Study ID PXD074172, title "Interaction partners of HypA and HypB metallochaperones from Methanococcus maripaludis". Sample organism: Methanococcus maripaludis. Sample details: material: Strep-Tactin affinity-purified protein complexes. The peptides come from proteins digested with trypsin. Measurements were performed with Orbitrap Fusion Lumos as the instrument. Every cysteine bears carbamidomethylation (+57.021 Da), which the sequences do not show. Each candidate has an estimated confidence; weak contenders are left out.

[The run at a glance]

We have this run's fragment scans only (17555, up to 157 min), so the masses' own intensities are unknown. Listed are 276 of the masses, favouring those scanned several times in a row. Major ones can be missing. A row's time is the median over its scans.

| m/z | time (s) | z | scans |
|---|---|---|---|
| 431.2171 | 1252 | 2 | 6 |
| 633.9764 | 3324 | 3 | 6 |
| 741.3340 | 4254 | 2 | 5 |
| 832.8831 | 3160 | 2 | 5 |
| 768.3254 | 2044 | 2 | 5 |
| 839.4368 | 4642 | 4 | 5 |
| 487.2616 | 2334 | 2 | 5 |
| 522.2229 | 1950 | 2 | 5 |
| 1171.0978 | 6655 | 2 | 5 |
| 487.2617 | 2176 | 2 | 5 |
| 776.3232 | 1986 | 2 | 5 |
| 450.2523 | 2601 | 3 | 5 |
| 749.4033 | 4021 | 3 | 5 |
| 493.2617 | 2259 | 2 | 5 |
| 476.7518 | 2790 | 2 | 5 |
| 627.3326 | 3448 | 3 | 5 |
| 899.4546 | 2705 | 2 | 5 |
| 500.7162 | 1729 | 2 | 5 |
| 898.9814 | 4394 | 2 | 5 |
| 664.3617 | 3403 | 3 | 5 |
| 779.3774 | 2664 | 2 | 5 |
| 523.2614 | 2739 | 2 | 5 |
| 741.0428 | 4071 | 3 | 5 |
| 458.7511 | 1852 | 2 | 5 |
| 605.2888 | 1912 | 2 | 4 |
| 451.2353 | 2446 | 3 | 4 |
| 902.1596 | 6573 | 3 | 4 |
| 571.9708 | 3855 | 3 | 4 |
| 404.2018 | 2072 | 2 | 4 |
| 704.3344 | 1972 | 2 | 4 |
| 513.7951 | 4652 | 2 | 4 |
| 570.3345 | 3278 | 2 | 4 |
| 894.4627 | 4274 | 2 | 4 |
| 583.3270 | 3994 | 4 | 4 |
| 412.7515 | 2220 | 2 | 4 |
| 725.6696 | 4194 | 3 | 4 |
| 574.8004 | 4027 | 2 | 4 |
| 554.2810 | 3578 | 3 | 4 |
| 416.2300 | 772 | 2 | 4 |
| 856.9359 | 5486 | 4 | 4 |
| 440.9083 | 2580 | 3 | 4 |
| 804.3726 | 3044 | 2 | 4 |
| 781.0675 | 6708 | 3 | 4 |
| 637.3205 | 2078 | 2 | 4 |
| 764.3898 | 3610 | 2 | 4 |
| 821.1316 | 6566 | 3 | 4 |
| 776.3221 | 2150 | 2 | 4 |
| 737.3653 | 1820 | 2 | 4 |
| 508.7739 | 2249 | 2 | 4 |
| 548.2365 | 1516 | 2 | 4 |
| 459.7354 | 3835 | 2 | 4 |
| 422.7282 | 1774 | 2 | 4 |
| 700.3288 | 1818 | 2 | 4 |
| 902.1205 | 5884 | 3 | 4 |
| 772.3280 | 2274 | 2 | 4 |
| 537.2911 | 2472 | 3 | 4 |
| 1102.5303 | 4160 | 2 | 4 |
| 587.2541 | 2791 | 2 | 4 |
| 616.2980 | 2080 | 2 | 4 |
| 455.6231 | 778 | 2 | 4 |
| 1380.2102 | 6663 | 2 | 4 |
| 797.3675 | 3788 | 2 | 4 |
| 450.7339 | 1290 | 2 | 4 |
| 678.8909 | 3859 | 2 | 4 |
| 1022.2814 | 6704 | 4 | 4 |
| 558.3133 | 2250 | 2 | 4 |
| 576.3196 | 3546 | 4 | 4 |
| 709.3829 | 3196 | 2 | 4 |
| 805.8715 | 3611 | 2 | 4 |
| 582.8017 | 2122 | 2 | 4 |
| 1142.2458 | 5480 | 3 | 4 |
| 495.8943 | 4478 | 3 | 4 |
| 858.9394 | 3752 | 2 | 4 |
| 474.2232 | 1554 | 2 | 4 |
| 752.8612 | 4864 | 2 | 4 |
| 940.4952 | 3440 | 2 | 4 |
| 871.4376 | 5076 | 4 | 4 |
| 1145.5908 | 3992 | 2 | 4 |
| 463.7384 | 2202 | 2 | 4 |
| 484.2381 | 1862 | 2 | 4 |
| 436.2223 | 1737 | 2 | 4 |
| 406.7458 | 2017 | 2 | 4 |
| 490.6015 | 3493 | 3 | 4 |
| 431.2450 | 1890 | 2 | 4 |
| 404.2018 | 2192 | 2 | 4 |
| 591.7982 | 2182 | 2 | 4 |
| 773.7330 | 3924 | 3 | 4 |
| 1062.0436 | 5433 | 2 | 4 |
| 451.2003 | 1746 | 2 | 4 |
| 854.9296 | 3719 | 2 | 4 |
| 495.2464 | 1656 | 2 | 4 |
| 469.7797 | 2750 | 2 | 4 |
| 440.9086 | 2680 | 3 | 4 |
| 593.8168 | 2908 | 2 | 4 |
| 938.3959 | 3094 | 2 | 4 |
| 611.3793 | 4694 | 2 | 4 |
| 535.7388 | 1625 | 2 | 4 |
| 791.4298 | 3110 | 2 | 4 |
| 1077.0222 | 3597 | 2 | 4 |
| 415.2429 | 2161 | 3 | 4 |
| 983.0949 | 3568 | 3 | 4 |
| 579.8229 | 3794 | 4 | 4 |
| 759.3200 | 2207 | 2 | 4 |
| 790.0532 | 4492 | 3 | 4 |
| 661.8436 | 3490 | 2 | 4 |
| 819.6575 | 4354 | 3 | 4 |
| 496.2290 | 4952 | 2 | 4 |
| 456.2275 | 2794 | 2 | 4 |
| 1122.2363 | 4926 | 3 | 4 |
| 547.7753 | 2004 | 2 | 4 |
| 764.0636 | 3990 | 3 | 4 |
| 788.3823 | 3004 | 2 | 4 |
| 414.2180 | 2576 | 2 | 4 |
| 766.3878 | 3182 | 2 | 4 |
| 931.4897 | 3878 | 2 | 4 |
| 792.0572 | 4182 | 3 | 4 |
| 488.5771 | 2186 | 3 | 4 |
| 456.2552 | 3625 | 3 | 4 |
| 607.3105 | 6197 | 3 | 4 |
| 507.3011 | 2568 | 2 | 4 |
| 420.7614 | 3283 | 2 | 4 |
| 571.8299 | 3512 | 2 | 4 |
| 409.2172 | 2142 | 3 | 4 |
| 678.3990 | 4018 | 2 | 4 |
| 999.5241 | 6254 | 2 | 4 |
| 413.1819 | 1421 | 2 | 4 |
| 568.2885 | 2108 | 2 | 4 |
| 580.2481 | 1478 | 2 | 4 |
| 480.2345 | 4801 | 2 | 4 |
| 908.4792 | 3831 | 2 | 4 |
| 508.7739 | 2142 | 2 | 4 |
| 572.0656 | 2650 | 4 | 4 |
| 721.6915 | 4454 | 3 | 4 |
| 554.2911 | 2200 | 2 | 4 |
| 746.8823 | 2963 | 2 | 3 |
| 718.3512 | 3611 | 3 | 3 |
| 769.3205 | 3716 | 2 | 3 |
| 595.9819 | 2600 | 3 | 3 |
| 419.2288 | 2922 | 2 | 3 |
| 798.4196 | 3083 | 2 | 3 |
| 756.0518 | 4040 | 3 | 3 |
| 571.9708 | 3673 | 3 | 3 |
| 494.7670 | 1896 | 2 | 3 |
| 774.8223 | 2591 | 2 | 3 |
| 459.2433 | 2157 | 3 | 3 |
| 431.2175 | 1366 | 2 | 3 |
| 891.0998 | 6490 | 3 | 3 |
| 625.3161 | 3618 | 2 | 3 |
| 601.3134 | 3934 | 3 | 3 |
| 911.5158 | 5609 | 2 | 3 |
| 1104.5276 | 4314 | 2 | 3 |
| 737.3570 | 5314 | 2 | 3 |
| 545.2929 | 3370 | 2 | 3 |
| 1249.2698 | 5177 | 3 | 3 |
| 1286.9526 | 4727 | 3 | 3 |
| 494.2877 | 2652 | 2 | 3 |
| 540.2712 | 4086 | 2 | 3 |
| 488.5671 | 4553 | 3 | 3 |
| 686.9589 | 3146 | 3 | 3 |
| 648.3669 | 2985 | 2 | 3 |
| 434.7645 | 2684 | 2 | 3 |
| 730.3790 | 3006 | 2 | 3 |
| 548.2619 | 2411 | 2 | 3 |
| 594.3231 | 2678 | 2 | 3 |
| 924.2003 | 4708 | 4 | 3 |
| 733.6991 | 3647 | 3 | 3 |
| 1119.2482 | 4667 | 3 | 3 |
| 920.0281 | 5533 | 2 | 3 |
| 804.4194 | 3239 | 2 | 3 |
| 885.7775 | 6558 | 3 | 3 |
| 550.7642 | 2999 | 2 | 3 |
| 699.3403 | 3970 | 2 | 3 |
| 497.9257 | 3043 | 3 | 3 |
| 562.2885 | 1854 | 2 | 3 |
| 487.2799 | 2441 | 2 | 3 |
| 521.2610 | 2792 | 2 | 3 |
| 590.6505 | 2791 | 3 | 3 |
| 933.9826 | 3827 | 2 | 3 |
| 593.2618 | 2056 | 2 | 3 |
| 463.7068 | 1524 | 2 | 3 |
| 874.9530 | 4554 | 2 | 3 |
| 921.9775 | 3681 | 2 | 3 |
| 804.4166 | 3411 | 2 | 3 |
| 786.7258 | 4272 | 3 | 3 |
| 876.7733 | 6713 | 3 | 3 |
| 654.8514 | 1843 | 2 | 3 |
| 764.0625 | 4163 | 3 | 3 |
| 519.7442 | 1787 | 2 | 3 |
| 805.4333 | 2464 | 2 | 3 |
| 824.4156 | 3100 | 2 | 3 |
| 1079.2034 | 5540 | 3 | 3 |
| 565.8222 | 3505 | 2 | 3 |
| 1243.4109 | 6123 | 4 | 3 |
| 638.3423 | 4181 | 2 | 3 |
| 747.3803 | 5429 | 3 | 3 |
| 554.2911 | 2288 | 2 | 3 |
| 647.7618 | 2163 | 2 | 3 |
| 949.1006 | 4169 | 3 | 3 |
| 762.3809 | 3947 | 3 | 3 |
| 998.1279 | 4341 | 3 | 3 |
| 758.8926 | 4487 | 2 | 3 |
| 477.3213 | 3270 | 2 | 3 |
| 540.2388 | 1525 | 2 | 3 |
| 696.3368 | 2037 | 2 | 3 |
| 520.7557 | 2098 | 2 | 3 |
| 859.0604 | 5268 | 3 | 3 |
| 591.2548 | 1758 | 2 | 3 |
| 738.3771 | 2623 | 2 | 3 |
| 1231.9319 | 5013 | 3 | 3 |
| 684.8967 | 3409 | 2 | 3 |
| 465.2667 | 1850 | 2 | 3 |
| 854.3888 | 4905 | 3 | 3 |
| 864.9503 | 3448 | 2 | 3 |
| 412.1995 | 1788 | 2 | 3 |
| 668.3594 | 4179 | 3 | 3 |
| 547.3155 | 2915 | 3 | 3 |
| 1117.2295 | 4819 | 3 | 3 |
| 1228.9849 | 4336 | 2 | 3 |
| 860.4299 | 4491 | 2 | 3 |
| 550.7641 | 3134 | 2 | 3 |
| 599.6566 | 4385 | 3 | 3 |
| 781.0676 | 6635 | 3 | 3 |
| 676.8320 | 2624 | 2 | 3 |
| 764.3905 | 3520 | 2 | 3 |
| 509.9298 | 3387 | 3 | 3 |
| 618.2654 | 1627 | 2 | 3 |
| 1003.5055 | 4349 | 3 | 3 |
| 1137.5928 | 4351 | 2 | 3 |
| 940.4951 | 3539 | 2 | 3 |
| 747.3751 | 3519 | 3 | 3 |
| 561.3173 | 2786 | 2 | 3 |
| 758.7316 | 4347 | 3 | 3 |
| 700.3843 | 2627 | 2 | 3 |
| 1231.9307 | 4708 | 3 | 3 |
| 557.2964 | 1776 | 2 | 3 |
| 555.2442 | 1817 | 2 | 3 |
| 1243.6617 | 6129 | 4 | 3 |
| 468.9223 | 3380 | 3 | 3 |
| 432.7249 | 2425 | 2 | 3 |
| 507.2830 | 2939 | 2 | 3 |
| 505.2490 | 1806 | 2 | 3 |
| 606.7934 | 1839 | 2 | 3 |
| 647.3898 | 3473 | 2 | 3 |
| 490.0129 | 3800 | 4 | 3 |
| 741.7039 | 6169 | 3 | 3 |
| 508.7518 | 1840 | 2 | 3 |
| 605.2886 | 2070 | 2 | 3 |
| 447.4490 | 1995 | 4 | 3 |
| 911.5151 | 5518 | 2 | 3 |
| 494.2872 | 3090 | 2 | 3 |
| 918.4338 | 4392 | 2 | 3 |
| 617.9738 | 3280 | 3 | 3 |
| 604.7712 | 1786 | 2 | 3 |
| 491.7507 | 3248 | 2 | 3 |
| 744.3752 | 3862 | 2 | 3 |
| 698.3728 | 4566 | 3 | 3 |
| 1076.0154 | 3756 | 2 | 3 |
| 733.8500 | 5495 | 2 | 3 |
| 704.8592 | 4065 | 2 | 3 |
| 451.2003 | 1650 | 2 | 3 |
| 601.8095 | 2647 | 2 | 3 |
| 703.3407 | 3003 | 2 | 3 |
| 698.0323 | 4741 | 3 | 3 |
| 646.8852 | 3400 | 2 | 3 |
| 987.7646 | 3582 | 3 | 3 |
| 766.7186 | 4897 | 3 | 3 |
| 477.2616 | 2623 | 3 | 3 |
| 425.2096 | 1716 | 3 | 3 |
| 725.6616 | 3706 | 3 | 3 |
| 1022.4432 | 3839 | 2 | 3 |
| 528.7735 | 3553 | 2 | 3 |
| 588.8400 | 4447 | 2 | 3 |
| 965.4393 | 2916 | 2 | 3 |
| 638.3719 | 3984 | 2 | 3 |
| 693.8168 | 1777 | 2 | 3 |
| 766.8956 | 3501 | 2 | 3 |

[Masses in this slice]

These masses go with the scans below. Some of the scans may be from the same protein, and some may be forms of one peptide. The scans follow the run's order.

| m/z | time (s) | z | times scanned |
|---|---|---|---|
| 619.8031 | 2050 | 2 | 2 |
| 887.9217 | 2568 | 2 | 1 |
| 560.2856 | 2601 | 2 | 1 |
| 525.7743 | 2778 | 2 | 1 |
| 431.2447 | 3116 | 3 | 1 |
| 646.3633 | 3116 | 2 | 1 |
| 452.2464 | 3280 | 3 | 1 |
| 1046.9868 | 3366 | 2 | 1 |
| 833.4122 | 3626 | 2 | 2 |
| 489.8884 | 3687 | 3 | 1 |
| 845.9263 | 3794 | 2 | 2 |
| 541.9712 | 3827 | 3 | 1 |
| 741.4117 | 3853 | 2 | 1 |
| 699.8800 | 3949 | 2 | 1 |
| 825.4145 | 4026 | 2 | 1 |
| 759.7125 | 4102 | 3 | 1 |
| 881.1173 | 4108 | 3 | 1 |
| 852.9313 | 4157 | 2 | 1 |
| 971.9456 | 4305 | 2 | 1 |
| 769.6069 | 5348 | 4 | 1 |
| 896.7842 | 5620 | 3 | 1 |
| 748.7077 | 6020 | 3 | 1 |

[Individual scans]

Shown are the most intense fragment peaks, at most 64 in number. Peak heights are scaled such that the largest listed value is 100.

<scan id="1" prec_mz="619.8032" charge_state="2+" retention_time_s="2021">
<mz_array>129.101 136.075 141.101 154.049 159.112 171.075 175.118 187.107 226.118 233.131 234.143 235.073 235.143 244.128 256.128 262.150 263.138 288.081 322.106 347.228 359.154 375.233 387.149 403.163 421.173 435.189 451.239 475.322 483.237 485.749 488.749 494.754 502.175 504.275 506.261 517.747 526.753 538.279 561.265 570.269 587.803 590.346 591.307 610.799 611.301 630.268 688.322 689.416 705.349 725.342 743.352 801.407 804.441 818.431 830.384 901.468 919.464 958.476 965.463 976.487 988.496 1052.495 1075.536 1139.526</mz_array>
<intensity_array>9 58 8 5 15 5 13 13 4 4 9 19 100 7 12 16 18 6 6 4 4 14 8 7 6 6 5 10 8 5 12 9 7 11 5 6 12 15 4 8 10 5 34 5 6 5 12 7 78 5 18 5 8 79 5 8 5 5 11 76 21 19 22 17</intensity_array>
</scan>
Interpretation: VSSM[Oxidation]LNSELSR
Reliability: 0.99
Peak annotations: {"818.431": "y7", "705.349": "y6", "591.307": "y5", "1075.536": "y10-CH4SO", "988.496": "y9-CH4SO", "235.073": "internal-SM[Oxidation]", "1052.495": "y9", "1139.526": "y10", "262.150": "y2", "159.112": "a2", "375.233": "y3", "175.118": "y1", "187.107": "b2", "256.128": "b3-H2O", "526.753": "y9^2", "688.322": "y6-NH3", "965.463": "y8", "504.275": "y4", "587.803": "parent-CH4SO^2", "494.754": "y9-CH4SO^2", "901.468": "y8-CH4SO", "483.237": "y8^2", "570.269": "y10^2", "403.163": "b4-H2O", "611.301": "parent-H2O^2 M+1", "322.106": "internal-SSM[Oxidation]", "421.173": "b4", "517.747": "y9-H2O^2", "435.189": "internal-SSM[Oxidation]L", "801.407": "y7-NH3", "451.239": "y8-CH4SO^2", "610.799": "parent-H2O^2", "561.265": "y10-H2O^2"}
Probable second peptide in the scan: YVGDDVDKISK [z=2] - y2 234.143, b2 263.138, y3 347.228, y4 475.322, y5 590.346, y6 689.416, y7 804.441, y8 919.464, y9 976.487

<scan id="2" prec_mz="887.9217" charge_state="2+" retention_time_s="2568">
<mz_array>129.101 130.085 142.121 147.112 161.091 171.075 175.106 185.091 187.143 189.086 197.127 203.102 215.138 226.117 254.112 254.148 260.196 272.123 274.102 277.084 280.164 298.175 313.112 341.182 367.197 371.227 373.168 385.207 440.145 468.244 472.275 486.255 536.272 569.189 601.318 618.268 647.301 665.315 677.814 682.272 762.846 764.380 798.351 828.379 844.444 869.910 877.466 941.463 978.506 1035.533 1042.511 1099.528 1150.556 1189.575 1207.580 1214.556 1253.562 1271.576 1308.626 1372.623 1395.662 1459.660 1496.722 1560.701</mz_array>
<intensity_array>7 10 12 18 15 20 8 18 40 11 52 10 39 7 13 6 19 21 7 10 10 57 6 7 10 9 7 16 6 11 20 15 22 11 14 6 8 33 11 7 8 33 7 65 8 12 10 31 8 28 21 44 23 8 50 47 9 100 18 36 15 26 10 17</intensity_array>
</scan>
Interpretation: ITTSTGN[Deamidated]GTIYEM[Oxidation]EIK
Reliability: 0.99
Peak annotations: {"1271.576": "y11", "828.379": "y6", "298.175": "b3-H2O", "197.127": "b2-H2O", "1207.580": "y11-CH4SO", "1214.556": "y10", "1099.528": "y9", "187.143": "a2", "215.138": "b2", "1372.623": "y12", "665.315": "y5", "764.380": "y6-CH4SO", "941.463": "y7", "1035.533": "y9-CH4SO", "1459.660": "y13", "1150.556": "y10-CH4SO", "536.272": "y4", "1042.511": "y8", "472.275": "y4-CH4SO", "171.075": "internal-TS-H2O", "260.196": "y2", "147.112": "y1", "185.091": "internal-TT-H2O", "1308.626": "y12-CH4SO", "1560.701": "y14", "385.207": "b4-H2O", "486.255": "b5-H2O", "161.091": "internal-TS-CO", "1395.662": "y13-CH4SO", "601.318": "y5-CH4SO", "189.086": "internal-TS", "569.189": "internal-YEM[Oxidation]E", "677.814": "y12-H2O^2", "277.084": "internal-EM[Oxidation]", "877.466": "y7-CH4SO", "130.085": "y1-NH3", "203.102": "internal-TT", "1253.562": "y11-H2O", "371.227": "y3-H2O", "175.106": "internal-TT-CO", "978.506": "y8-CH4SO", "647.301": "y5-H2O", "129.101": "y1-H2O", "274.102": "internal-TGN[Deamidated]", "440.145": "internal-YEM[Oxidation]"}

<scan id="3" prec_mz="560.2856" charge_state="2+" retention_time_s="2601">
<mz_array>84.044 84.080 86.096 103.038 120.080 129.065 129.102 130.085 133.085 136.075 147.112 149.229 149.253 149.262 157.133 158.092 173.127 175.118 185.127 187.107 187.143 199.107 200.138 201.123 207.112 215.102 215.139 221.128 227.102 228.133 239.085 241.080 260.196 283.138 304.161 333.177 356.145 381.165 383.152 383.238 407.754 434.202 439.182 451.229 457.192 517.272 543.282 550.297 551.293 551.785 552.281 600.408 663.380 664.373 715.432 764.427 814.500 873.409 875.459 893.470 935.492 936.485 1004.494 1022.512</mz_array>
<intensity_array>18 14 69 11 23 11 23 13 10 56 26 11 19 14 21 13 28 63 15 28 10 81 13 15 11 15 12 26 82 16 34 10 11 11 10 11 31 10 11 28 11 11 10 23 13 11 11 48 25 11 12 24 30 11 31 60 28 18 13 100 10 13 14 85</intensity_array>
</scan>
Interpretation: PEETIVFER
Reliability: 0.99
Peak annotations: {"893.470": "y7", "1022.512": "y8", "227.102": "b2", "199.107": "a2", "86.096": "immonium L/I", "175.118": "y1", "764.427": "y6", "550.297": "y4", "356.145": "b3", "663.380": "y5", "120.080": "immonium F", "451.229": "y3", "84.044": "immonium E-H2O", "1004.494": "y8-H2O", "158.092": "y1-NH3", "457.192": "b4", "875.459": "y7-H2O", "215.139": "internal-TI", "434.202": "y3-NH3", "439.182": "b4-H2O", "304.161": "y2", "187.143": "internal-TI-CO"}

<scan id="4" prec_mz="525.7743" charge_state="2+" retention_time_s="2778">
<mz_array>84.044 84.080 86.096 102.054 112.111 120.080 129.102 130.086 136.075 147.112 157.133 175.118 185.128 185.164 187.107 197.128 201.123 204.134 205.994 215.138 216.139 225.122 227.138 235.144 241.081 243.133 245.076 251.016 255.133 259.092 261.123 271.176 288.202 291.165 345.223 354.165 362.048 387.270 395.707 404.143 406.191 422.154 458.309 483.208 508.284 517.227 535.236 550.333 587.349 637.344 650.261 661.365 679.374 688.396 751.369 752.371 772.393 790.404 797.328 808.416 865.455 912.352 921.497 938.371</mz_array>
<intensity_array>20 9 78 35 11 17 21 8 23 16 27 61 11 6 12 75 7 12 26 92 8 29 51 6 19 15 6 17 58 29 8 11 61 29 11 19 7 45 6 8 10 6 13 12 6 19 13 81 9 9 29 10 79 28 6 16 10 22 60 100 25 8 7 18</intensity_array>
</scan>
Interpretation: ELEEYVLR
Reliability: 0.99
Peak annotations: {"808.416": "y6", "215.138": "a2", "550.333": "y4", "679.374": "y5", "86.096": "immonium L/I", "175.118": "y1", "288.202": "y2", "387.270": "y3", "102.054": "a1", "225.122": "b2-H2O", "259.092": "internal-EE", "136.075": "immonium Y", "790.404": "y6-H2O", "84.044": "immonium E-H2O", "241.081": "internal-EE-H2O", "354.165": "b3-H2O", "243.133": "b2", "535.236": "internal-LEEY", "483.208": "b4-H2O", "271.176": "y2-NH3", "661.365": "y5-H2O", "216.139": "a2 M+1", "404.143": "internal-EEY-H2O", "921.497": "y7", "422.154": "internal-EEY", "395.707": "y6-H2O^2"}

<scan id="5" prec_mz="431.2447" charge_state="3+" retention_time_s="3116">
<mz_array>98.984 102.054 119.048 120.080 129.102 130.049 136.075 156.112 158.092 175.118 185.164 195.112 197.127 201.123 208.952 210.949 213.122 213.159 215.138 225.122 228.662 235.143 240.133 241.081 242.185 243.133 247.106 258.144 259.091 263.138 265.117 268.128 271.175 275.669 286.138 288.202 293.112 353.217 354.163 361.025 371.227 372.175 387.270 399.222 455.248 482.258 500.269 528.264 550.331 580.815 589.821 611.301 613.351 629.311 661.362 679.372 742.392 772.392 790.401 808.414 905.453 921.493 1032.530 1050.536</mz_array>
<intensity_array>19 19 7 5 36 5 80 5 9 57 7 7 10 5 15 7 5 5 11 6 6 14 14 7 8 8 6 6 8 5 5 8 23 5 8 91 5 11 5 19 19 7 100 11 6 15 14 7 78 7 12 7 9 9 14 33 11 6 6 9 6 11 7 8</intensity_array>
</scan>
Against scan 4, the neutral mass is about 241.18 Da heavier. Recurring here: that scan's y1, y2, y3, y4, y5, y6 and y7.
Interpretation: IKELEEYVLR
Reliability: 0.99
Peak annotations: {"387.270": "y3", "288.202": "y2", "136.075": "immonium Y", "550.331": "y4", "175.118": "y1", "679.372": "y5", "271.175": "y2-NH3", "102.054": "immonium E", "371.227": "b3", "240.133": "internal-KE-H2O", "661.362": "y5-H2O", "235.143": "internal-YV-CO", "500.269": "internal-KELE", "589.821": "y9^2", "353.217": "b3-H2O", "215.138": "internal-EL-CO", "742.392": "b6", "921.493": "y7", "808.414": "y6", "158.092": "y1-NH3", "613.351": "b5", "243.133": "internal-EL", "242.185": "b2", "1050.536": "y8", "259.091": "internal-EE", "241.081": "internal-EE-H2O", "185.164": "internal-VL-CO", "372.175": "internal-ELE", "580.815": "y9-H2O^2", "1032.530": "y8-H2O", "790.401": "y6-H2O", "905.453": "b7", "225.122": "internal-EL-H2O", "258.144": "internal-KE", "275.669": "y4^2", "213.159": "internal-VL", "263.138": "internal-YV", "265.117": "internal-EY-CO", "354.163": "internal-ELE-H2O", "293.112": "internal-EY"}

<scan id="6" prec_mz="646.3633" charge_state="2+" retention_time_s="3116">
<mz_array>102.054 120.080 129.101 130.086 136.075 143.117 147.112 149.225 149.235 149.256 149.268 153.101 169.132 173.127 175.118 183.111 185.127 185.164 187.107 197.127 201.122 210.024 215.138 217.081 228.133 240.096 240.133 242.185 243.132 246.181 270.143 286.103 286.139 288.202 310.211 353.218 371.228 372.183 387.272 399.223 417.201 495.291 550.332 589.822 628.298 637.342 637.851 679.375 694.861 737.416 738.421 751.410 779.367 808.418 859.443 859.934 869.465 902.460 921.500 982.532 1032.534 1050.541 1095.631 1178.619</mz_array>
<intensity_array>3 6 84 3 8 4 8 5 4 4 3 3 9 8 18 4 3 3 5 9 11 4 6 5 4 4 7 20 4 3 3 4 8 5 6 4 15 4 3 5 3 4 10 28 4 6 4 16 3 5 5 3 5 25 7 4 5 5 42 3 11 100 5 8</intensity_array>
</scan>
The same neutral mass as scan 5, in a different charge state and at about the same time. Shared peaks include that scan's y2, y3, y4, y5, y6, y7, y8 and y9^2.
Interpretation: IKELEEYVLR
Reliability: 0.99
Peak annotations: {"1050.541": "y8", "921.500": "y7", "589.822": "y9^2", "808.418": "y6", "242.185": "b2", "175.118": "y1", "679.375": "y5", "371.228": "b3", "1032.534": "y8-H2O", "550.332": "y4", "136.075": "immonium Y", "215.138": "internal-EL-CO", "288.202": "y2", "243.132": "internal-EL", "637.851": "parent-NH3^2", "353.218": "b3-H2O", "102.054": "immonium E", "387.272": "y3"}

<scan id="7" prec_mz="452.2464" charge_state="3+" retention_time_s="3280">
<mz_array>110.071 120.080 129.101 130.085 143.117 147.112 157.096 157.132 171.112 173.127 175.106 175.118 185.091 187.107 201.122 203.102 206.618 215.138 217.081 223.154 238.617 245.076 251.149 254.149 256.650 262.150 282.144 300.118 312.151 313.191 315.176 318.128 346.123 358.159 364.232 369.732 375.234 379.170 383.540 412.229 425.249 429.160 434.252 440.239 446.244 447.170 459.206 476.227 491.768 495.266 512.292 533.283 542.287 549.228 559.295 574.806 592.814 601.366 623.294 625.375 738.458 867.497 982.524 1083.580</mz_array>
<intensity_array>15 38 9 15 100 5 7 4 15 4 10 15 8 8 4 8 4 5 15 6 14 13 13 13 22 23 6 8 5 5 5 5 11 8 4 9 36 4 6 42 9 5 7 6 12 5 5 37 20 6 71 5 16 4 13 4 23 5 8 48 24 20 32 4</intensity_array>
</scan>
Interpretation: GLTTDELLHISR
Reliability: 0.99
Peak annotations: {"143.117": "a2", "512.292": "y4", "625.375": "y5", "375.234": "y3", "982.524": "y8", "738.458": "y6", "262.150": "y2", "592.814": "y10^2", "256.650": "y4^2", "867.497": "y7", "491.768": "y8^2", "542.287": "y9^2", "217.081": "internal-TD", "171.112": "b2", "175.118": "y1", "110.071": "immonium H", "251.149": "internal-LH", "245.076": "internal-DE", "254.149": "b3-H2O", "446.244": "parent-H2O^3", "346.123": "internal-TDE", "175.106": "internal-TT-CO", "425.249": "y7-H2O^2", "369.732": "y6^2", "358.159": "internal-DEL", "203.102": "internal-TT", "300.118": "internal-TTD-H2O", "185.091": "internal-TT-H2O", "434.252": "y7^2", "223.154": "internal-LH-CO", "495.266": "y4-NH3", "313.191": "y5^2", "215.138": "internal-LT", "318.128": "internal-TTD", "447.170": "internal-TTDE", "459.206": "internal-TDEL", "533.283": "y9-H2O^2", "173.127": "internal-IS-CO", "201.122": "internal-IS", "364.232": "internal-LLH", "1083.580": "y9"}

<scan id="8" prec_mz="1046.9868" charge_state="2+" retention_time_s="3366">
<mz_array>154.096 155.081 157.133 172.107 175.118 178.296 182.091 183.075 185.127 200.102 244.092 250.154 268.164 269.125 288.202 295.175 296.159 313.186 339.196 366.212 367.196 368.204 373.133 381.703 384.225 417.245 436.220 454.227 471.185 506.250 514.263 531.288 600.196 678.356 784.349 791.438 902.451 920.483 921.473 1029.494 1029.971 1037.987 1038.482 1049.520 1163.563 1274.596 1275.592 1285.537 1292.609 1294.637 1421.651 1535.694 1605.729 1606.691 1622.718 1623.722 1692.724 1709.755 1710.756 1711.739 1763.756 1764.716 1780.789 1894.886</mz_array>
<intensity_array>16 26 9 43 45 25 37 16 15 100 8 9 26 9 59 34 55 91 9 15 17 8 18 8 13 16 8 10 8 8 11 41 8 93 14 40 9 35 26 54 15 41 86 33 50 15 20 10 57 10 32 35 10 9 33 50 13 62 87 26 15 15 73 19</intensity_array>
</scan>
Interpretation: QAIASSNEENEEIFNEIR
Reliability: 0.99
Peak annotations: {"200.102": "b2", "678.356": "y5", "313.186": "b3", "1710.756": "y14 M+1", "1038.482": "parent-NH3^2", "1780.789": "y15", "1709.755": "y14", "288.202": "y2", "1292.609": "y10", "296.159": "b3-NH3", "1623.722": "y13 M+1", "1163.563": "y9", "175.118": "y1", "172.107": "a2", "531.288": "y4", "1037.987": "parent-H2O^2", "791.438": "y6", "182.091": "b2-H2O", "1535.694": "y12", "920.483": "y7", "295.175": "b3-H2O", "1049.520": "y8", "1622.718": "y13", "1421.651": "y11", "1275.592": "y10-NH3", "373.133": "internal-NEE", "367.196": "b4-NH3", "417.245": "y3", "183.075": "b2-NH3", "366.212": "b4-H2O", "1274.596": "y10-H2O", "185.127": "internal-AI", "1763.756": "y15-NH3", "784.349": "b8-NH3", "1692.724": "y14-NH3", "384.225": "b4", "514.263": "y4-NH3", "454.227": "b5-NH3", "157.133": "internal-AI-CO", "244.092": "internal-NE"}

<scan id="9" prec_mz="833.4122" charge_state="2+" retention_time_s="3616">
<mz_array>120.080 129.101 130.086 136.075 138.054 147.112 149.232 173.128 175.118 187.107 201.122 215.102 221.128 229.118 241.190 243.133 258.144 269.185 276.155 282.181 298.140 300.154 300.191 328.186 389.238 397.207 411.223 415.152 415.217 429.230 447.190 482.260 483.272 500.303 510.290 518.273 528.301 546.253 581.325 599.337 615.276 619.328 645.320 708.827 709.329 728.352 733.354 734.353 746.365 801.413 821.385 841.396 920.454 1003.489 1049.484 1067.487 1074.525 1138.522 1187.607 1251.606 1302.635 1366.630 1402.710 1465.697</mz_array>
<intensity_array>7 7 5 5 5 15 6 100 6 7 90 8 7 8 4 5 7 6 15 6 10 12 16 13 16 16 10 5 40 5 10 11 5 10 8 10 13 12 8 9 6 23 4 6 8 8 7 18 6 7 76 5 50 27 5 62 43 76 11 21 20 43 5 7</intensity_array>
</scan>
Interpretation: SLVDLAM[Oxidation]VSDTELEK
Reliability: 0.99
Peak annotations: {"173.128": "a2", "201.122": "b2", "1138.522": "y10", "821.385": "y7", "1067.487": "y9", "920.454": "y8", "1074.525": "y10-CH4SO", "1366.630": "y12", "415.217": "b4", "1003.489": "y9-CH4SO", "619.328": "y5", "1251.606": "y11", "1302.635": "y12-CH4SO", "734.353": "y6", "389.238": "y3", "397.207": "b4-H2O", "300.191": "b3", "276.155": "y2", "147.112": "y1", "328.186": "internal-LVD", "528.301": "b5", "300.154": "internal-DLA", "1187.607": "y11-CH4SO", "518.273": "y4", "447.190": "internal-DLAM[Oxidation]", "500.303": "a5", "599.337": "b6", "215.102": "internal-VD", "510.290": "b5-H2O", "581.325": "b6-H2O", "728.352": "b7-H2O", "229.118": "internal-DL", "801.413": "parent-CH4SO^2", "258.144": "y2-H2O", "1465.697": "y13", "733.354": "y13^2", "129.101": "y1-H2O", "187.107": "internal-VS", "746.365": "b7", "282.181": "b3-H2O", "243.133": "internal-EL", "130.086": "y1-NH3", "1049.484": "y9-H2O"}

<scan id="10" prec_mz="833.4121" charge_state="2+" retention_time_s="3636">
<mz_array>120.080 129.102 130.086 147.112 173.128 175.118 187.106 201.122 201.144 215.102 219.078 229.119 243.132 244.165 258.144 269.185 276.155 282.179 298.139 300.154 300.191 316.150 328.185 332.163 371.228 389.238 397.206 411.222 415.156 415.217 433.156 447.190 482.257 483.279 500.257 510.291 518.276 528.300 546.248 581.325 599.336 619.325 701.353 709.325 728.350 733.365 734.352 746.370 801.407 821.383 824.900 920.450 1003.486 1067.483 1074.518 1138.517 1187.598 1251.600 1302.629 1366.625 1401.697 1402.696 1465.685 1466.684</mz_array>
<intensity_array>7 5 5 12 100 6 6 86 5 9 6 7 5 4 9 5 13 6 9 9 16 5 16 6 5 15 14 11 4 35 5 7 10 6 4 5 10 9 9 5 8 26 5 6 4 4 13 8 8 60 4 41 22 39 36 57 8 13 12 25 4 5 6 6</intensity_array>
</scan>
The same precursor as scan 9 and at about the same time. Recurring here: scan 9's y7, y8, y9, y10, y11, y12, y13 and y13^2.
Interpretation: SLVDLAM[Oxidation]VSDTELEK
Reliability: 0.99
Peak annotations: {"173.128": "a2", "201.122": "b2", "821.383": "y7", "1138.517": "y10", "920.450": "y8", "1067.483": "y9", "1074.518": "y10-CH4SO", "415.217": "b4", "619.325": "y5", "1366.625": "y12", "1003.486": "y9-CH4SO", "300.191": "b3", "328.185": "internal-LVD", "389.238": "y3", "397.206": "b4-H2O", "1251.600": "y11", "276.155": "y2", "734.352": "y6", "1302.629": "y12-CH4SO", "147.112": "y1", "518.276": "y4", "528.300": "b5", "258.144": "y2-H2O", "300.154": "internal-DLA", "215.102": "internal-VD", "801.407": "parent-CH4SO^2", "746.370": "b7", "599.336": "b6", "447.190": "internal-DLAM[Oxidation]", "219.078": "internal-AM[Oxidation]", "1466.684": "y13 M+1", "1465.685": "y13", "282.179": "b3-H2O", "332.163": "internal-LAM[Oxidation]", "187.106": "internal-VS", "371.228": "y3-H2O", "510.291": "b5-H2O", "433.156": "internal-SDTE", "1402.696": "y13-CH4SO M+1", "129.102": "y1-H2O", "243.132": "internal-EL", "130.086": "y1-NH3", "701.353": "y13-CH4SO^2", "581.325": "b6-H2O", "733.365": "y13^2", "728.350": "b7-H2O", "1401.697": "y13-CH4SO", "824.900": "parent-NH3^2"}

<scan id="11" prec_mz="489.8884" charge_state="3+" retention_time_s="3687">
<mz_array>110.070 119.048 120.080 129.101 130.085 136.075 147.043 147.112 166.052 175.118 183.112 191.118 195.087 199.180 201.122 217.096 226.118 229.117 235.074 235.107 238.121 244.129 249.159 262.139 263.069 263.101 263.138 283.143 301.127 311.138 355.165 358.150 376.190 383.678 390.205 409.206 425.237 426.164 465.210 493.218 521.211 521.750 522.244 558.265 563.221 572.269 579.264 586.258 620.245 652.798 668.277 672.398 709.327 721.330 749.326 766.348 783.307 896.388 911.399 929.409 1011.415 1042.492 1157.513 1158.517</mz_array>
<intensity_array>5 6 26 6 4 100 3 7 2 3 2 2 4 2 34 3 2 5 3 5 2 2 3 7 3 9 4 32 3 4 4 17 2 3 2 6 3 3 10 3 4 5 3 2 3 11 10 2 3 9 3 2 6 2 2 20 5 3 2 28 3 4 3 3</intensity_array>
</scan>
Interpretation: YFDIYGHYFDK
Reliability: 0.99
Peak annotations: {"136.075": "immonium Y", "201.122": "internal-DI-CO", "283.143": "a2", "929.409": "y7", "120.080": "immonium F", "766.348": "y6", "358.150": "internal-YGH", "572.269": "y4", "579.264": "y9^2", "465.210": "y7^2", "263.101": "internal-FD", "652.798": "y10^2", "147.112": "y1", "262.139": "y2", "409.206": "y3", "709.327": "y5", "129.101": "y1-H2O", "521.750": "y8^2", "229.117": "internal-DI", "235.107": "internal-FD-CO", "110.070": "immonium H", "195.087": "internal-GH", "130.085": "y1-NH3", "311.138": "b2", "1042.492": "y8", "355.165": "y5^2", "521.211": "internal-YGHY", "896.388": "b7", "563.221": "internal-HYFD", "426.164": "b3", "1158.517": "y9 M+1", "383.678": "y6^2", "1157.513": "y9", "301.127": "internal-HY", "244.129": "y2-H2O", "749.326": "y6-NH3", "911.399": "y7-H2O"}

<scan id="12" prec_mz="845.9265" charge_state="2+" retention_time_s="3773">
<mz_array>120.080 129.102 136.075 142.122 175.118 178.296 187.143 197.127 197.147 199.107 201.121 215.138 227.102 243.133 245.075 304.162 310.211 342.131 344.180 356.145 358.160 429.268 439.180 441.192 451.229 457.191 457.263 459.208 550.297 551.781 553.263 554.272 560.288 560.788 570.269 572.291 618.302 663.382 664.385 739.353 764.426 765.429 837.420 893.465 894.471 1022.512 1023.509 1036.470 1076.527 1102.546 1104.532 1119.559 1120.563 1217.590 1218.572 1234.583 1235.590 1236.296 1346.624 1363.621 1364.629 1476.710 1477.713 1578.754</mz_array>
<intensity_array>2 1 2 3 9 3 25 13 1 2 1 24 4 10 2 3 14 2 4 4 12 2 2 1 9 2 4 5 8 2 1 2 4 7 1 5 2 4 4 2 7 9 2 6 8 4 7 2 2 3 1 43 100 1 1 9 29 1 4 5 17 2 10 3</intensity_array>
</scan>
Compared with scan 3, this peptide measures about 571.28 Da heavier. The peaks in common include that scan's y1, y2, y3, y4, y5, y6, y7 and y8.
Interpretation: ITLEDPEETIVFER
Reliability: 0.99
Peak annotations: {"1119.559": "y9", "187.143": "a2", "215.138": "b2", "310.211": "b3-H2O", "197.127": "b2-H2O", "358.160": "internal-LED", "243.133": "internal-LE", "1234.583": "y10", "451.229": "y3", "175.118": "y1", "550.297": "y4", "764.426": "y6", "893.465": "y7", "459.208": "internal-TLED", "572.291": "b5", "1363.621": "y11", "1022.512": "y8", "457.263": "b4", "1346.624": "y11-NH3", "356.145": "internal-PEE", "344.180": "internal-TLE", "560.288": "y9^2", "227.102": "internal-PE", "663.382": "y5", "1102.546": "y9-NH3", "304.162": "y2", "457.191": "internal-PEET", "120.080": "immonium F", "554.272": "b5-H2O", "245.075": "internal-ED", "199.107": "internal-PE-CO", "837.420": "parent-NH3^2", "429.268": "a4", "551.781": "y9-NH3^2", "1476.710": "y12", "342.131": "internal-EDP"}

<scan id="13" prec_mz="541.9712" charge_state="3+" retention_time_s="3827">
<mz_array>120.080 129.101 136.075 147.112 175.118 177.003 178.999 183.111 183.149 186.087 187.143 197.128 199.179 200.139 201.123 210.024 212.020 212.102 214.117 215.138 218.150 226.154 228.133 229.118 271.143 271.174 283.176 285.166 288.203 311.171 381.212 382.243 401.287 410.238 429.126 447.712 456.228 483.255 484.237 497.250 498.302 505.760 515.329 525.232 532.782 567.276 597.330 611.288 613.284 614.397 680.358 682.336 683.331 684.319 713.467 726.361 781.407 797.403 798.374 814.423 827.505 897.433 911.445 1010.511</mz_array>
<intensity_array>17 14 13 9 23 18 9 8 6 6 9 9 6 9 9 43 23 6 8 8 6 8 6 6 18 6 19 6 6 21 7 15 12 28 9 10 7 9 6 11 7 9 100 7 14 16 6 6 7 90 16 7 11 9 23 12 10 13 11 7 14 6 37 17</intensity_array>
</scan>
Interpretation: PKEEIEANVVNLLR
Reliability: 0.99
Peak annotations: {"515.329": "y4", "614.397": "y5", "911.445": "b8", "175.118": "y1", "713.467": "y6", "1010.511": "b9", "827.505": "y7", "797.403": "b7", "726.361": "b6", "401.287": "y3", "497.250": "b9-NH3^2", "447.712": "b8-NH3^2", "505.760": "b9^2", "200.139": "internal-NL-CO", "226.154": "b2", "214.117": "internal-NV", "456.228": "b8^2", "498.302": "y4-NH3", "484.237": "b4", "271.174": "y2-NH3", "597.330": "b5", "228.133": "internal-NL", "288.203": "y2", "186.087": "internal-AN"}

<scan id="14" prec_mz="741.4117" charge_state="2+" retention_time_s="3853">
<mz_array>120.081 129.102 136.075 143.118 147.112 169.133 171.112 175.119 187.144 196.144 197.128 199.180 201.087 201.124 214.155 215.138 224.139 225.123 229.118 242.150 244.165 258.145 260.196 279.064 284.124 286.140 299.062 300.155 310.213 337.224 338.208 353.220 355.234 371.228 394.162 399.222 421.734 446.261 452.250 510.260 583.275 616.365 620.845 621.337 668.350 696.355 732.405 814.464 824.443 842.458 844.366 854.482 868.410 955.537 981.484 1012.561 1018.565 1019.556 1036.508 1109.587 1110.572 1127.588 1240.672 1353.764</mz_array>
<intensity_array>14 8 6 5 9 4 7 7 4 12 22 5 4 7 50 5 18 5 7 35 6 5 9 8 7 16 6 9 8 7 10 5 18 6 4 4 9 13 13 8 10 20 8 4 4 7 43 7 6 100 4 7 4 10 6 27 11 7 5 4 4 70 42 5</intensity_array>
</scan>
Interpretation: QLIN[Deamidated]GLPEGLGELK
Reliability: 0.99
Peak annotations: {"842.458": "y8", "1127.588": "y11", "214.155": "a2", "732.405": "parent-H2O^2", "1240.672": "y12", "242.150": "b2", "1012.561": "y10", "616.365": "y6", "224.139": "b2-H2O", "355.234": "b3", "286.140": "internal-IN[Deamidated]G", "452.250": "b4-H2O", "446.261": "y4", "1018.565": "b10-H2O", "955.537": "y9", "338.208": "b3-NH3", "260.196": "y2", "147.112": "y1", "421.734": "y8^2", "300.155": "internal-EGL", "129.102": "y1-H2O", "620.845": "y12^2", "510.260": "b5-NH3", "337.224": "b3-H2O", "284.124": "internal-PEG", "229.118": "internal-IN[Deamidated]", "201.124": "internal-IN[Deamidated]-CO", "171.112": "internal-GL", "824.443": "y8-H2O", "371.228": "y3-H2O", "225.123": "b2-NH3", "143.118": "internal-GL-CO", "1353.764": "y13", "1109.587": "y11-H2O", "399.222": "internal-LIN[Deamidated]G", "1110.572": "y11-NH3"}

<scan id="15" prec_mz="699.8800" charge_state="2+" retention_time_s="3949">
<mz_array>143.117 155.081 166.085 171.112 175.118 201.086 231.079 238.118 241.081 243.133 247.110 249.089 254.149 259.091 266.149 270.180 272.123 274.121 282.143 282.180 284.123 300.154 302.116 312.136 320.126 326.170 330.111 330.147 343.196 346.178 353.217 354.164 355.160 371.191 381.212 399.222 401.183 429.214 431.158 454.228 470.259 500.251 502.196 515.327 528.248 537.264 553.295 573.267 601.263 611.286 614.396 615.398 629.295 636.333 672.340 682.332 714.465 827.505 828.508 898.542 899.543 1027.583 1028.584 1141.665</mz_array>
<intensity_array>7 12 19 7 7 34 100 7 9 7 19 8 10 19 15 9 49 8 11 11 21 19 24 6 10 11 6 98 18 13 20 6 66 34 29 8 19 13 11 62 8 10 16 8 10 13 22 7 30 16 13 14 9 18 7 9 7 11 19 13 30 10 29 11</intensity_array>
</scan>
Compared with scan 13, the neutral mass is about 225.15 Da lighter. Recurring here: scan 13's y1, y4, y5 and y7. Moved by the same mass: that scan's b4 to 259.091 (b2 here).
Interpretation: EEIEANVVNLLR
Reliability: 0.90
Peak annotations: {"259.091": "b2", "898.542": "y8", "614.396": "y5", "827.505": "y7", "1027.583": "y9", "241.081": "b2-H2O", "515.327": "y4", "175.118": "y1", "354.164": "b3-H2O"}

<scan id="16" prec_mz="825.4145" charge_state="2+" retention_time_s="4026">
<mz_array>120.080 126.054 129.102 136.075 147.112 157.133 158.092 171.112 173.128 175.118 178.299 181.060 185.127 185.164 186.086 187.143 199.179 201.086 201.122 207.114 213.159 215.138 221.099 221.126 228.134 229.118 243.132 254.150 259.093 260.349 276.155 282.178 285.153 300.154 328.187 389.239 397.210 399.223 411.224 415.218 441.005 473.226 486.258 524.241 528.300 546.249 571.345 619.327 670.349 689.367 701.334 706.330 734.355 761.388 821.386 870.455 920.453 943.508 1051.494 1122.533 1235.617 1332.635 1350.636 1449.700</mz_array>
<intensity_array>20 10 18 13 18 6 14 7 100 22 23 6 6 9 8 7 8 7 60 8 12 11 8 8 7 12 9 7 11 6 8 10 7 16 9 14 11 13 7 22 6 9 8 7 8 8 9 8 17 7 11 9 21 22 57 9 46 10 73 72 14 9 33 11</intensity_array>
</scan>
Compared with scan 10, this peptide measures about 16.00 Da lighter. The peaks in common include scan 10's b5, y1, y2, y3, y5, y6, y7 and y8. Moved by the same mass: scan 10's y9 to 1051.494, y10 to 1122.533, y11 to 1235.617, y12 to 1350.636, y13 to 1449.700.
Interpretation: SLVDLAMVSDTELEK
Reliability: 0.99
Peak annotations: {"173.128": "a2", "1051.494": "y9", "1122.533": "y10", "201.122": "b2", "821.386": "y7", "920.453": "y8", "1350.636": "y12", "415.218": "b4", "734.355": "y6", "129.102": "y1-H2O", "147.112": "y1", "300.154": "internal-DLA", "1235.617": "y11", "389.239": "y3", "399.223": "internal-VDLA", "213.159": "internal-LV", "229.118": "internal-DL", "215.138": "internal-EL-CO", "397.210": "b4-H2O", "1449.700": "y13", "282.178": "b3-H2O", "185.164": "internal-LV-CO", "328.187": "internal-LVD", "243.132": "internal-EL", "473.226": "internal-TELE", "1332.635": "y12-H2O", "276.155": "y2", "619.327": "y5", "528.300": "b5", "157.133": "internal-LA-CO", "185.127": "internal-LA"}

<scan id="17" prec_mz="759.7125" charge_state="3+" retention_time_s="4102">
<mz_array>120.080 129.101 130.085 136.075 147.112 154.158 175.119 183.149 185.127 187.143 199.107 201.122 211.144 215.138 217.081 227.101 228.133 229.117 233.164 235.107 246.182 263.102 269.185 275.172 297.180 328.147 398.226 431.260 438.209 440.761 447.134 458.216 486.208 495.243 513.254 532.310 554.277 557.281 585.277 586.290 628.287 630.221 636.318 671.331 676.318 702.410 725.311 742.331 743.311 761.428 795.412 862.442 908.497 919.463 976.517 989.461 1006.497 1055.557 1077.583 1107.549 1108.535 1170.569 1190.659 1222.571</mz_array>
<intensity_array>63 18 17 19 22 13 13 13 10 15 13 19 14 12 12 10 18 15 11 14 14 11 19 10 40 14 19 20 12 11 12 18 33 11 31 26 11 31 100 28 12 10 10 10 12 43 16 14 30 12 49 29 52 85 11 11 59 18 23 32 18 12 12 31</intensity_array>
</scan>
Interpretation: FSNHVPLLFDTSGCGLTNAVK
Reliability: 0.99
Peak annotations: {"585.277": "b5", "919.463": "y9", "120.080": "immonium F", "1006.497": "y10", "908.497": "b8", "795.412": "b7", "702.410": "y7", "486.208": "b4", "1107.549": "y11", "1222.571": "y12", "557.281": "a5", "862.442": "y8", "532.310": "y5", "147.112": "y1", "431.260": "y4", "129.101": "y1-H2O", "458.216": "a4", "1055.557": "b9", "130.085": "y1-NH3", "187.143": "internal-LT-CO", "211.144": "internal-PL", "235.107": "b2", "246.182": "y2", "183.149": "internal-PL-CO", "438.209": "internal-SNHV", "217.081": "internal-DT", "676.318": "y13-H2O^2", "215.138": "internal-LT", "989.461": "y10-NH3", "263.102": "internal-FD", "495.243": "y10-NH3^2", "554.277": "y11^2", "671.331": "b12-NH3^2", "636.318": "b11^2"}

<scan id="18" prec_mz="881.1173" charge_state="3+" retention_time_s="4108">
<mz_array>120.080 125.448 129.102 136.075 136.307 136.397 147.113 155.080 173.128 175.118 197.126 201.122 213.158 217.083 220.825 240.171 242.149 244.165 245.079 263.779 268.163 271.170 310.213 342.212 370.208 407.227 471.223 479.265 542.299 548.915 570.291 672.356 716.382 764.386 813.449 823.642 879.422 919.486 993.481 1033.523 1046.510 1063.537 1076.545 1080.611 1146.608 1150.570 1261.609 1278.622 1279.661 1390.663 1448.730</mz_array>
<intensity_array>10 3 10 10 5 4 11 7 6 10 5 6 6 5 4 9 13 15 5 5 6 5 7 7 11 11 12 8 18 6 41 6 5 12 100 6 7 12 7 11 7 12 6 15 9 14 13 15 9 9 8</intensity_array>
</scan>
Interpretation: KIGSETFGVNIEDNGPGIPPEFVPK
Reliability: 0.90
Peak annotations: {"813.449": "y7", "570.291": "internal-PPEFV", "244.165": "y2", "1080.611": "y10", "471.223": "internal-PPEF", "919.486": "b9", "407.227": "y7^2", "147.113": "y1", "1033.523": "b10", "129.102": "y1-H2O", "120.080": "immonium F", "1146.608": "b11", "1390.663": "b13", "1076.545": "b21^2", "268.163": "internal-PGI"}

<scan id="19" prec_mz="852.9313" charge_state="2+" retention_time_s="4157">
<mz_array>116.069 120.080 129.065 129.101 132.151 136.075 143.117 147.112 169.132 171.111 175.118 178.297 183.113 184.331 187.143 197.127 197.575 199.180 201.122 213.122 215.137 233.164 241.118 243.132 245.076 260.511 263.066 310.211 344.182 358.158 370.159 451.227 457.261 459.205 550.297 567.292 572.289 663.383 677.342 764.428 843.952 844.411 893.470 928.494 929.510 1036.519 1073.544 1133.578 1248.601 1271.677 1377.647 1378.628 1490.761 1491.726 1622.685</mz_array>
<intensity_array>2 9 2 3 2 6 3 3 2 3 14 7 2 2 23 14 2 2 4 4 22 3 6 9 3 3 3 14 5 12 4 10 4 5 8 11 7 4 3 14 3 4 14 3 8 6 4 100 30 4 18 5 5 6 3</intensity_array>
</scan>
Relative to scan 12, the neutral mass is about 14.01 Da heavier. Shared peaks include scan 12's b4, b5, y1, y3, y4, y5, y6 and y7. Moved by the same mass, divided by the ion's charge: scan 12's y8 to 1036.519, y9 to 1133.578, y9^2 to 567.292, y10 to 1248.601, y11 to 1377.647.
Interpretation: ITLEDPE[Methyl]ETIVFER
Reliability: 0.85
Not ruled out: other 0.15
Peak annotations: {"1133.578": "y9", "1248.601": "y10", "187.143": "a2", "215.137": "b2", "1377.647": "y11", "310.211": "b3-H2O", "764.428": "y6", "175.118": "y1", "197.127": "b2-H2O", "893.470": "y7", "358.158": "internal-LED", "567.292": "y9^2", "451.227": "y3", "243.132": "internal-LE", "120.080": "immonium F", "550.297": "y4", "572.289": "b5", "1036.519": "y8", "241.118": "internal-PE[Methyl]", "344.182": "internal-TLE", "459.205": "internal-TLED", "457.261": "b4", "663.383": "y5", "844.411": "parent-NH3^2", "370.159": "internal-PE[Methyl]E", "213.122": "internal-PE[Methyl]-CO", "245.076": "internal-ED"}

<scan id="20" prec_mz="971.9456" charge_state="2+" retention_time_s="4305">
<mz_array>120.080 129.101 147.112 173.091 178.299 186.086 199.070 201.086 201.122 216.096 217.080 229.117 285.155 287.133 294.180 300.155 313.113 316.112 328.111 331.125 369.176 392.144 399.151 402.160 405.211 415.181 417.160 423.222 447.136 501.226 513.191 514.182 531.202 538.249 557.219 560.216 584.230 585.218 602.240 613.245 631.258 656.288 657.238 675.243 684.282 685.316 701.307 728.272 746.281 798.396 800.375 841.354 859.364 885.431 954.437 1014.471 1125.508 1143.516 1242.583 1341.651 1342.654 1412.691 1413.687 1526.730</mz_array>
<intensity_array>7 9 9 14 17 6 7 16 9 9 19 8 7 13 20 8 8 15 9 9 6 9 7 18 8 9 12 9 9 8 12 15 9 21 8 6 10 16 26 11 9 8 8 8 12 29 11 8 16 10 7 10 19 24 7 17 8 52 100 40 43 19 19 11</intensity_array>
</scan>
Interpretation: AEDTNAVVEESLFDEFK
Reliability: 0.99
Peak annotations: {"1242.583": "y10", "1143.516": "y9", "1342.654": "y11 M+1", "1341.651": "y11", "685.316": "y5", "602.240": "b6", "885.431": "y7", "538.249": "y4", "294.180": "y2", "1413.687": "y12 M+1", "1412.691": "y12", "217.080": "internal-DT", "402.160": "internal-DTNA", "1014.471": "y8", "201.086": "b2", "316.112": "b3", "173.091": "a2", "287.133": "internal-TNA", "513.191": "b5-H2O", "684.282": "b7-NH3", "417.160": "b4", "1526.730": "y13", "701.307": "b7", "584.230": "b6-H2O", "798.396": "y6", "331.125": "internal-DTN", "216.096": "internal-TN", "423.222": "y3", "129.101": "y1-H2O", "201.122": "internal-SL", "392.144": "internal-FDE", "531.202": "b5", "147.112": "y1", "405.211": "y3-H2O", "229.117": "internal-VE", "313.113": "internal-DTN-H2O", "1125.508": "y9-H2O", "399.151": "b4-H2O", "800.375": "b8", "120.080": "immonium F", "199.070": "internal-DT-H2O", "285.155": "internal-NAV", "186.086": "internal-NA"}

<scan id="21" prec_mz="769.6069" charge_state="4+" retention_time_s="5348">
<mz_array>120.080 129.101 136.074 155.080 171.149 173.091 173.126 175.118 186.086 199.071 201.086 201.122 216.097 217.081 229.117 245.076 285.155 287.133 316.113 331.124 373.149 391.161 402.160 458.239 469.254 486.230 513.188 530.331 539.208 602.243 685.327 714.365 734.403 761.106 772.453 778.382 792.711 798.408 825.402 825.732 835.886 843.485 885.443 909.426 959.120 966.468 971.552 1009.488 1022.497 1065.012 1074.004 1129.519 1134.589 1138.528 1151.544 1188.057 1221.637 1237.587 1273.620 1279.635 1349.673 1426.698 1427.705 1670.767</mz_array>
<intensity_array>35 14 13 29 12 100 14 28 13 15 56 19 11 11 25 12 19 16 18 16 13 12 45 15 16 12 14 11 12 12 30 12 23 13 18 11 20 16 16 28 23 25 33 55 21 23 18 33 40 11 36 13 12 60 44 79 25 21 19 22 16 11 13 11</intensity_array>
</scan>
Against scan 20, the neutral mass is about 1132.52 Da heavier. Shared peaks include that scan's b2, b3 and b6. Shifted by that mass: that scan's y1 to 1279.635 (y10 here), y2 to 1426.698 (y11 here), y4 to 1670.767 (y13 here).
Interpretation: AEDTNAVVEESLFDEFKEHSISEFFR
Reliability: 0.99
Peak annotations: {"173.091": "a2", "1188.057": "y19^2", "1138.528": "y18^2", "201.086": "b2", "909.426": "y14^2", "402.160": "internal-DTNA", "1151.544": "y9", "1022.497": "y8", "1074.004": "y17^2", "120.080": "immonium F", "1009.488": "y16^2", "885.443": "y7", "685.327": "y5", "825.732": "y20^3 M+1", "175.118": "y1", "229.117": "internal-VE", "835.886": "y13^2", "1279.635": "y10", "959.120": "y24^3", "1237.587": "y20^2", "201.122": "internal-SL", "285.155": "internal-NAV", "316.113": "b3", "331.124": "internal-DTN", "287.133": "internal-TNA", "798.408": "y6", "469.254": "y3", "825.402": "y20^3", "199.071": "internal-DT-H2O", "173.126": "internal-SL-CO", "513.188": "b5-H2O", "1427.705": "y11 M+1", "186.086": "internal-NA", "1129.519": "y18-H2O^2", "245.076": "internal-ED", "602.243": "b6", "539.208": "internal-FDEF", "778.382": "y12^2", "217.081": "internal-DT", "216.097": "internal-TN", "1426.698": "y11", "1670.767": "y13", "1065.012": "y17-H2O^2"}

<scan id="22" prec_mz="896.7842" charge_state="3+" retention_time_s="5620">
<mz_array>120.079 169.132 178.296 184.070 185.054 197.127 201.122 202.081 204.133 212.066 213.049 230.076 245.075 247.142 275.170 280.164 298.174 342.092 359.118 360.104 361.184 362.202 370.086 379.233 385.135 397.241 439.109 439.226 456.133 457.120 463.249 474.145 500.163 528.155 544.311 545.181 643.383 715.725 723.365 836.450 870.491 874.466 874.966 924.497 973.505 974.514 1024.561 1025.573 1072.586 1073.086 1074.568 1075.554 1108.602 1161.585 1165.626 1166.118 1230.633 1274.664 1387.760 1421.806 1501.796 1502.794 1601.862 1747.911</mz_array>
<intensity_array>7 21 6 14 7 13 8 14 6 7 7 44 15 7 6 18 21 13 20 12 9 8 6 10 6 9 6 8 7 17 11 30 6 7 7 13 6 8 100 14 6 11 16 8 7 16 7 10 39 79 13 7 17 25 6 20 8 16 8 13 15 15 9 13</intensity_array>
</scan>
Interpretation: NDEDAPVTVFVNLISTHIPYTSAGK
Reliability: 0.99
Peak annotations: {"723.365": "y7", "1073.086": "y20^2 M+1", "230.076": "b2", "1072.586": "y20^2", "474.145": "b4", "1161.585": "y11", "169.132": "internal-PV-CO", "298.174": "internal-PVT", "359.118": "b3", "280.164": "internal-PVT-H2O", "457.120": "b4-NH3", "1274.664": "y12", "874.966": "y16^2 M+1", "1502.794": "y14 M+1", "1501.796": "y14", "245.075": "internal-DE", "202.081": "a2", "836.450": "y8", "197.127": "internal-PV", "342.092": "b3-NH3", "545.181": "b5", "360.104": "internal-DED", "874.466": "y16^2", "463.249": "y5", "397.241": "internal-PVTV", "361.184": "internal-FVN", "439.226": "internal-ISTH", "1387.760": "y13", "201.122": "internal-VT", "362.202": "y4", "212.066": "b2-H2O", "973.505": "y9", "247.142": "internal-VF", "544.311": "internal-PVTVF", "213.049": "b2-NH3", "528.155": "b5-NH3", "456.133": "b4-H2O", "120.079": "immonium F", "204.133": "y2", "643.383": "internal-PVTVFV", "275.170": "y3", "1165.626": "y22^2"}

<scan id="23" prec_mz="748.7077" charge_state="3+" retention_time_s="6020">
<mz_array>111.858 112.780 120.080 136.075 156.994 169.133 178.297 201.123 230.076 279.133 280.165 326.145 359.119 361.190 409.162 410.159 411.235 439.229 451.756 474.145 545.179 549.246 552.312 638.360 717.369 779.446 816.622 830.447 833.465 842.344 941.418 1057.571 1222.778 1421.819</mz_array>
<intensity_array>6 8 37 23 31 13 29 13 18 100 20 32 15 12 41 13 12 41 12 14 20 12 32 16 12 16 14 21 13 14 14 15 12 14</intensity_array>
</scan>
Relative to scan 22, the neutral mass is about 444.23 Da lighter. The peaks in common include scan 22's b2, b3, b4 and b5. Moved by the same mass: scan 22's y7 to 279.133 (y2 here), y11 to 717.369 (y6 here), y12 to 830.447 (y7 here), y14 to 1057.571 (y9 here).
Interpretation: NDEDAPVTVFVNLISTHIPY
Reliability: 0.99
Peak annotations: {"279.133": "y2", "439.229": "internal-ISTH", "120.080": "immonium F", "326.145": "internal-STH", "136.075": "immonium Y", "830.447": "y7", "545.179": "b5", "230.076": "b2", "359.119": "b3", "1057.571": "y9", "842.344": "b8", "941.418": "b9", "474.145": "b4", "201.123": "internal-VT", "717.369": "y6"}

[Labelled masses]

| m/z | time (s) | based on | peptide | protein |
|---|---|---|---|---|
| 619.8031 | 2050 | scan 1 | VSSM[Oxidation]LNSELSR | top6B |
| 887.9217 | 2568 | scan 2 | ITTSTGN[Deamidated]GTIYEM[Oxidation]EIK | top6B |
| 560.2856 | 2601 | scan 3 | PEETIVFER | top6B |
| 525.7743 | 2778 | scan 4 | ELEEYVLR | top6B |
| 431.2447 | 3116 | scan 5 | IKELEEYVLR | top6B |
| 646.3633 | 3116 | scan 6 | IKELEEYVLR | top6B |
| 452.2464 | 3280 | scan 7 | GLTTDELLHISR | top6B |
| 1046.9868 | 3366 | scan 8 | QAIASSNEENEEIFNEIR | top6B |
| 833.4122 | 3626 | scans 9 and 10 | SLVDLAM[Oxidation]VSDTELEK | top6B |
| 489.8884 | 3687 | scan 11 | YFDIYGHYFDK | top6B |
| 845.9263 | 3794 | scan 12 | ITLEDPEETIVFER | top6B |
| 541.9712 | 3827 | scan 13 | PKEEIEANVVNLLR | top6B |
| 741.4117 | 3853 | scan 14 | QLIN[Deamidated]GLPEGLGELK | top6B |
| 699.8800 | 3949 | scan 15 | EEIEANVVNLLR | top6B |
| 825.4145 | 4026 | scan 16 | SLVDLAMVSDTELEK | top6B |
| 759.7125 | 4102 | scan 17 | FSNHVPLLFDTSGCGLTNAVK | top6B |
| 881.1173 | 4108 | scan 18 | KIGSETFGVNIEDNGPGIPPEFVPK | top6B |
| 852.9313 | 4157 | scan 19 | ITLEDPE[Methyl]ETIVFER | top6B |
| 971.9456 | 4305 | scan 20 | AEDTNAVVEESLFDEFK | top6B |
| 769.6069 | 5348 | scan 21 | AEDTNAVVEESLFDEFKEHSISEFFR | top6B |
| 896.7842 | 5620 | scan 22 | NDEDAPVTVFVNLISTHIPYTSAGK | top6B |
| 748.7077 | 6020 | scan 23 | NDEDAPVTVFVNLISTHIPY | top6B |

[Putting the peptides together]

- Scans 1, 2, 3, 4, 5, 6, 7, 8, 9, 10, 11, 12, 13, 14, 15, 16, 17, 18, 19, 20, 21, 22 and 23: 19 peptides of Type 2 DNA topoisomerase 6 subunit B (top6B, A0A2L1C7T4). These scans cover residues 8-33, 78-102, 144-159, 216-229, 247-258, 265-275, 281-290, 318-328, 336-349, 418-432, 536-556, 567-609 and 657-670 of its 670 residues.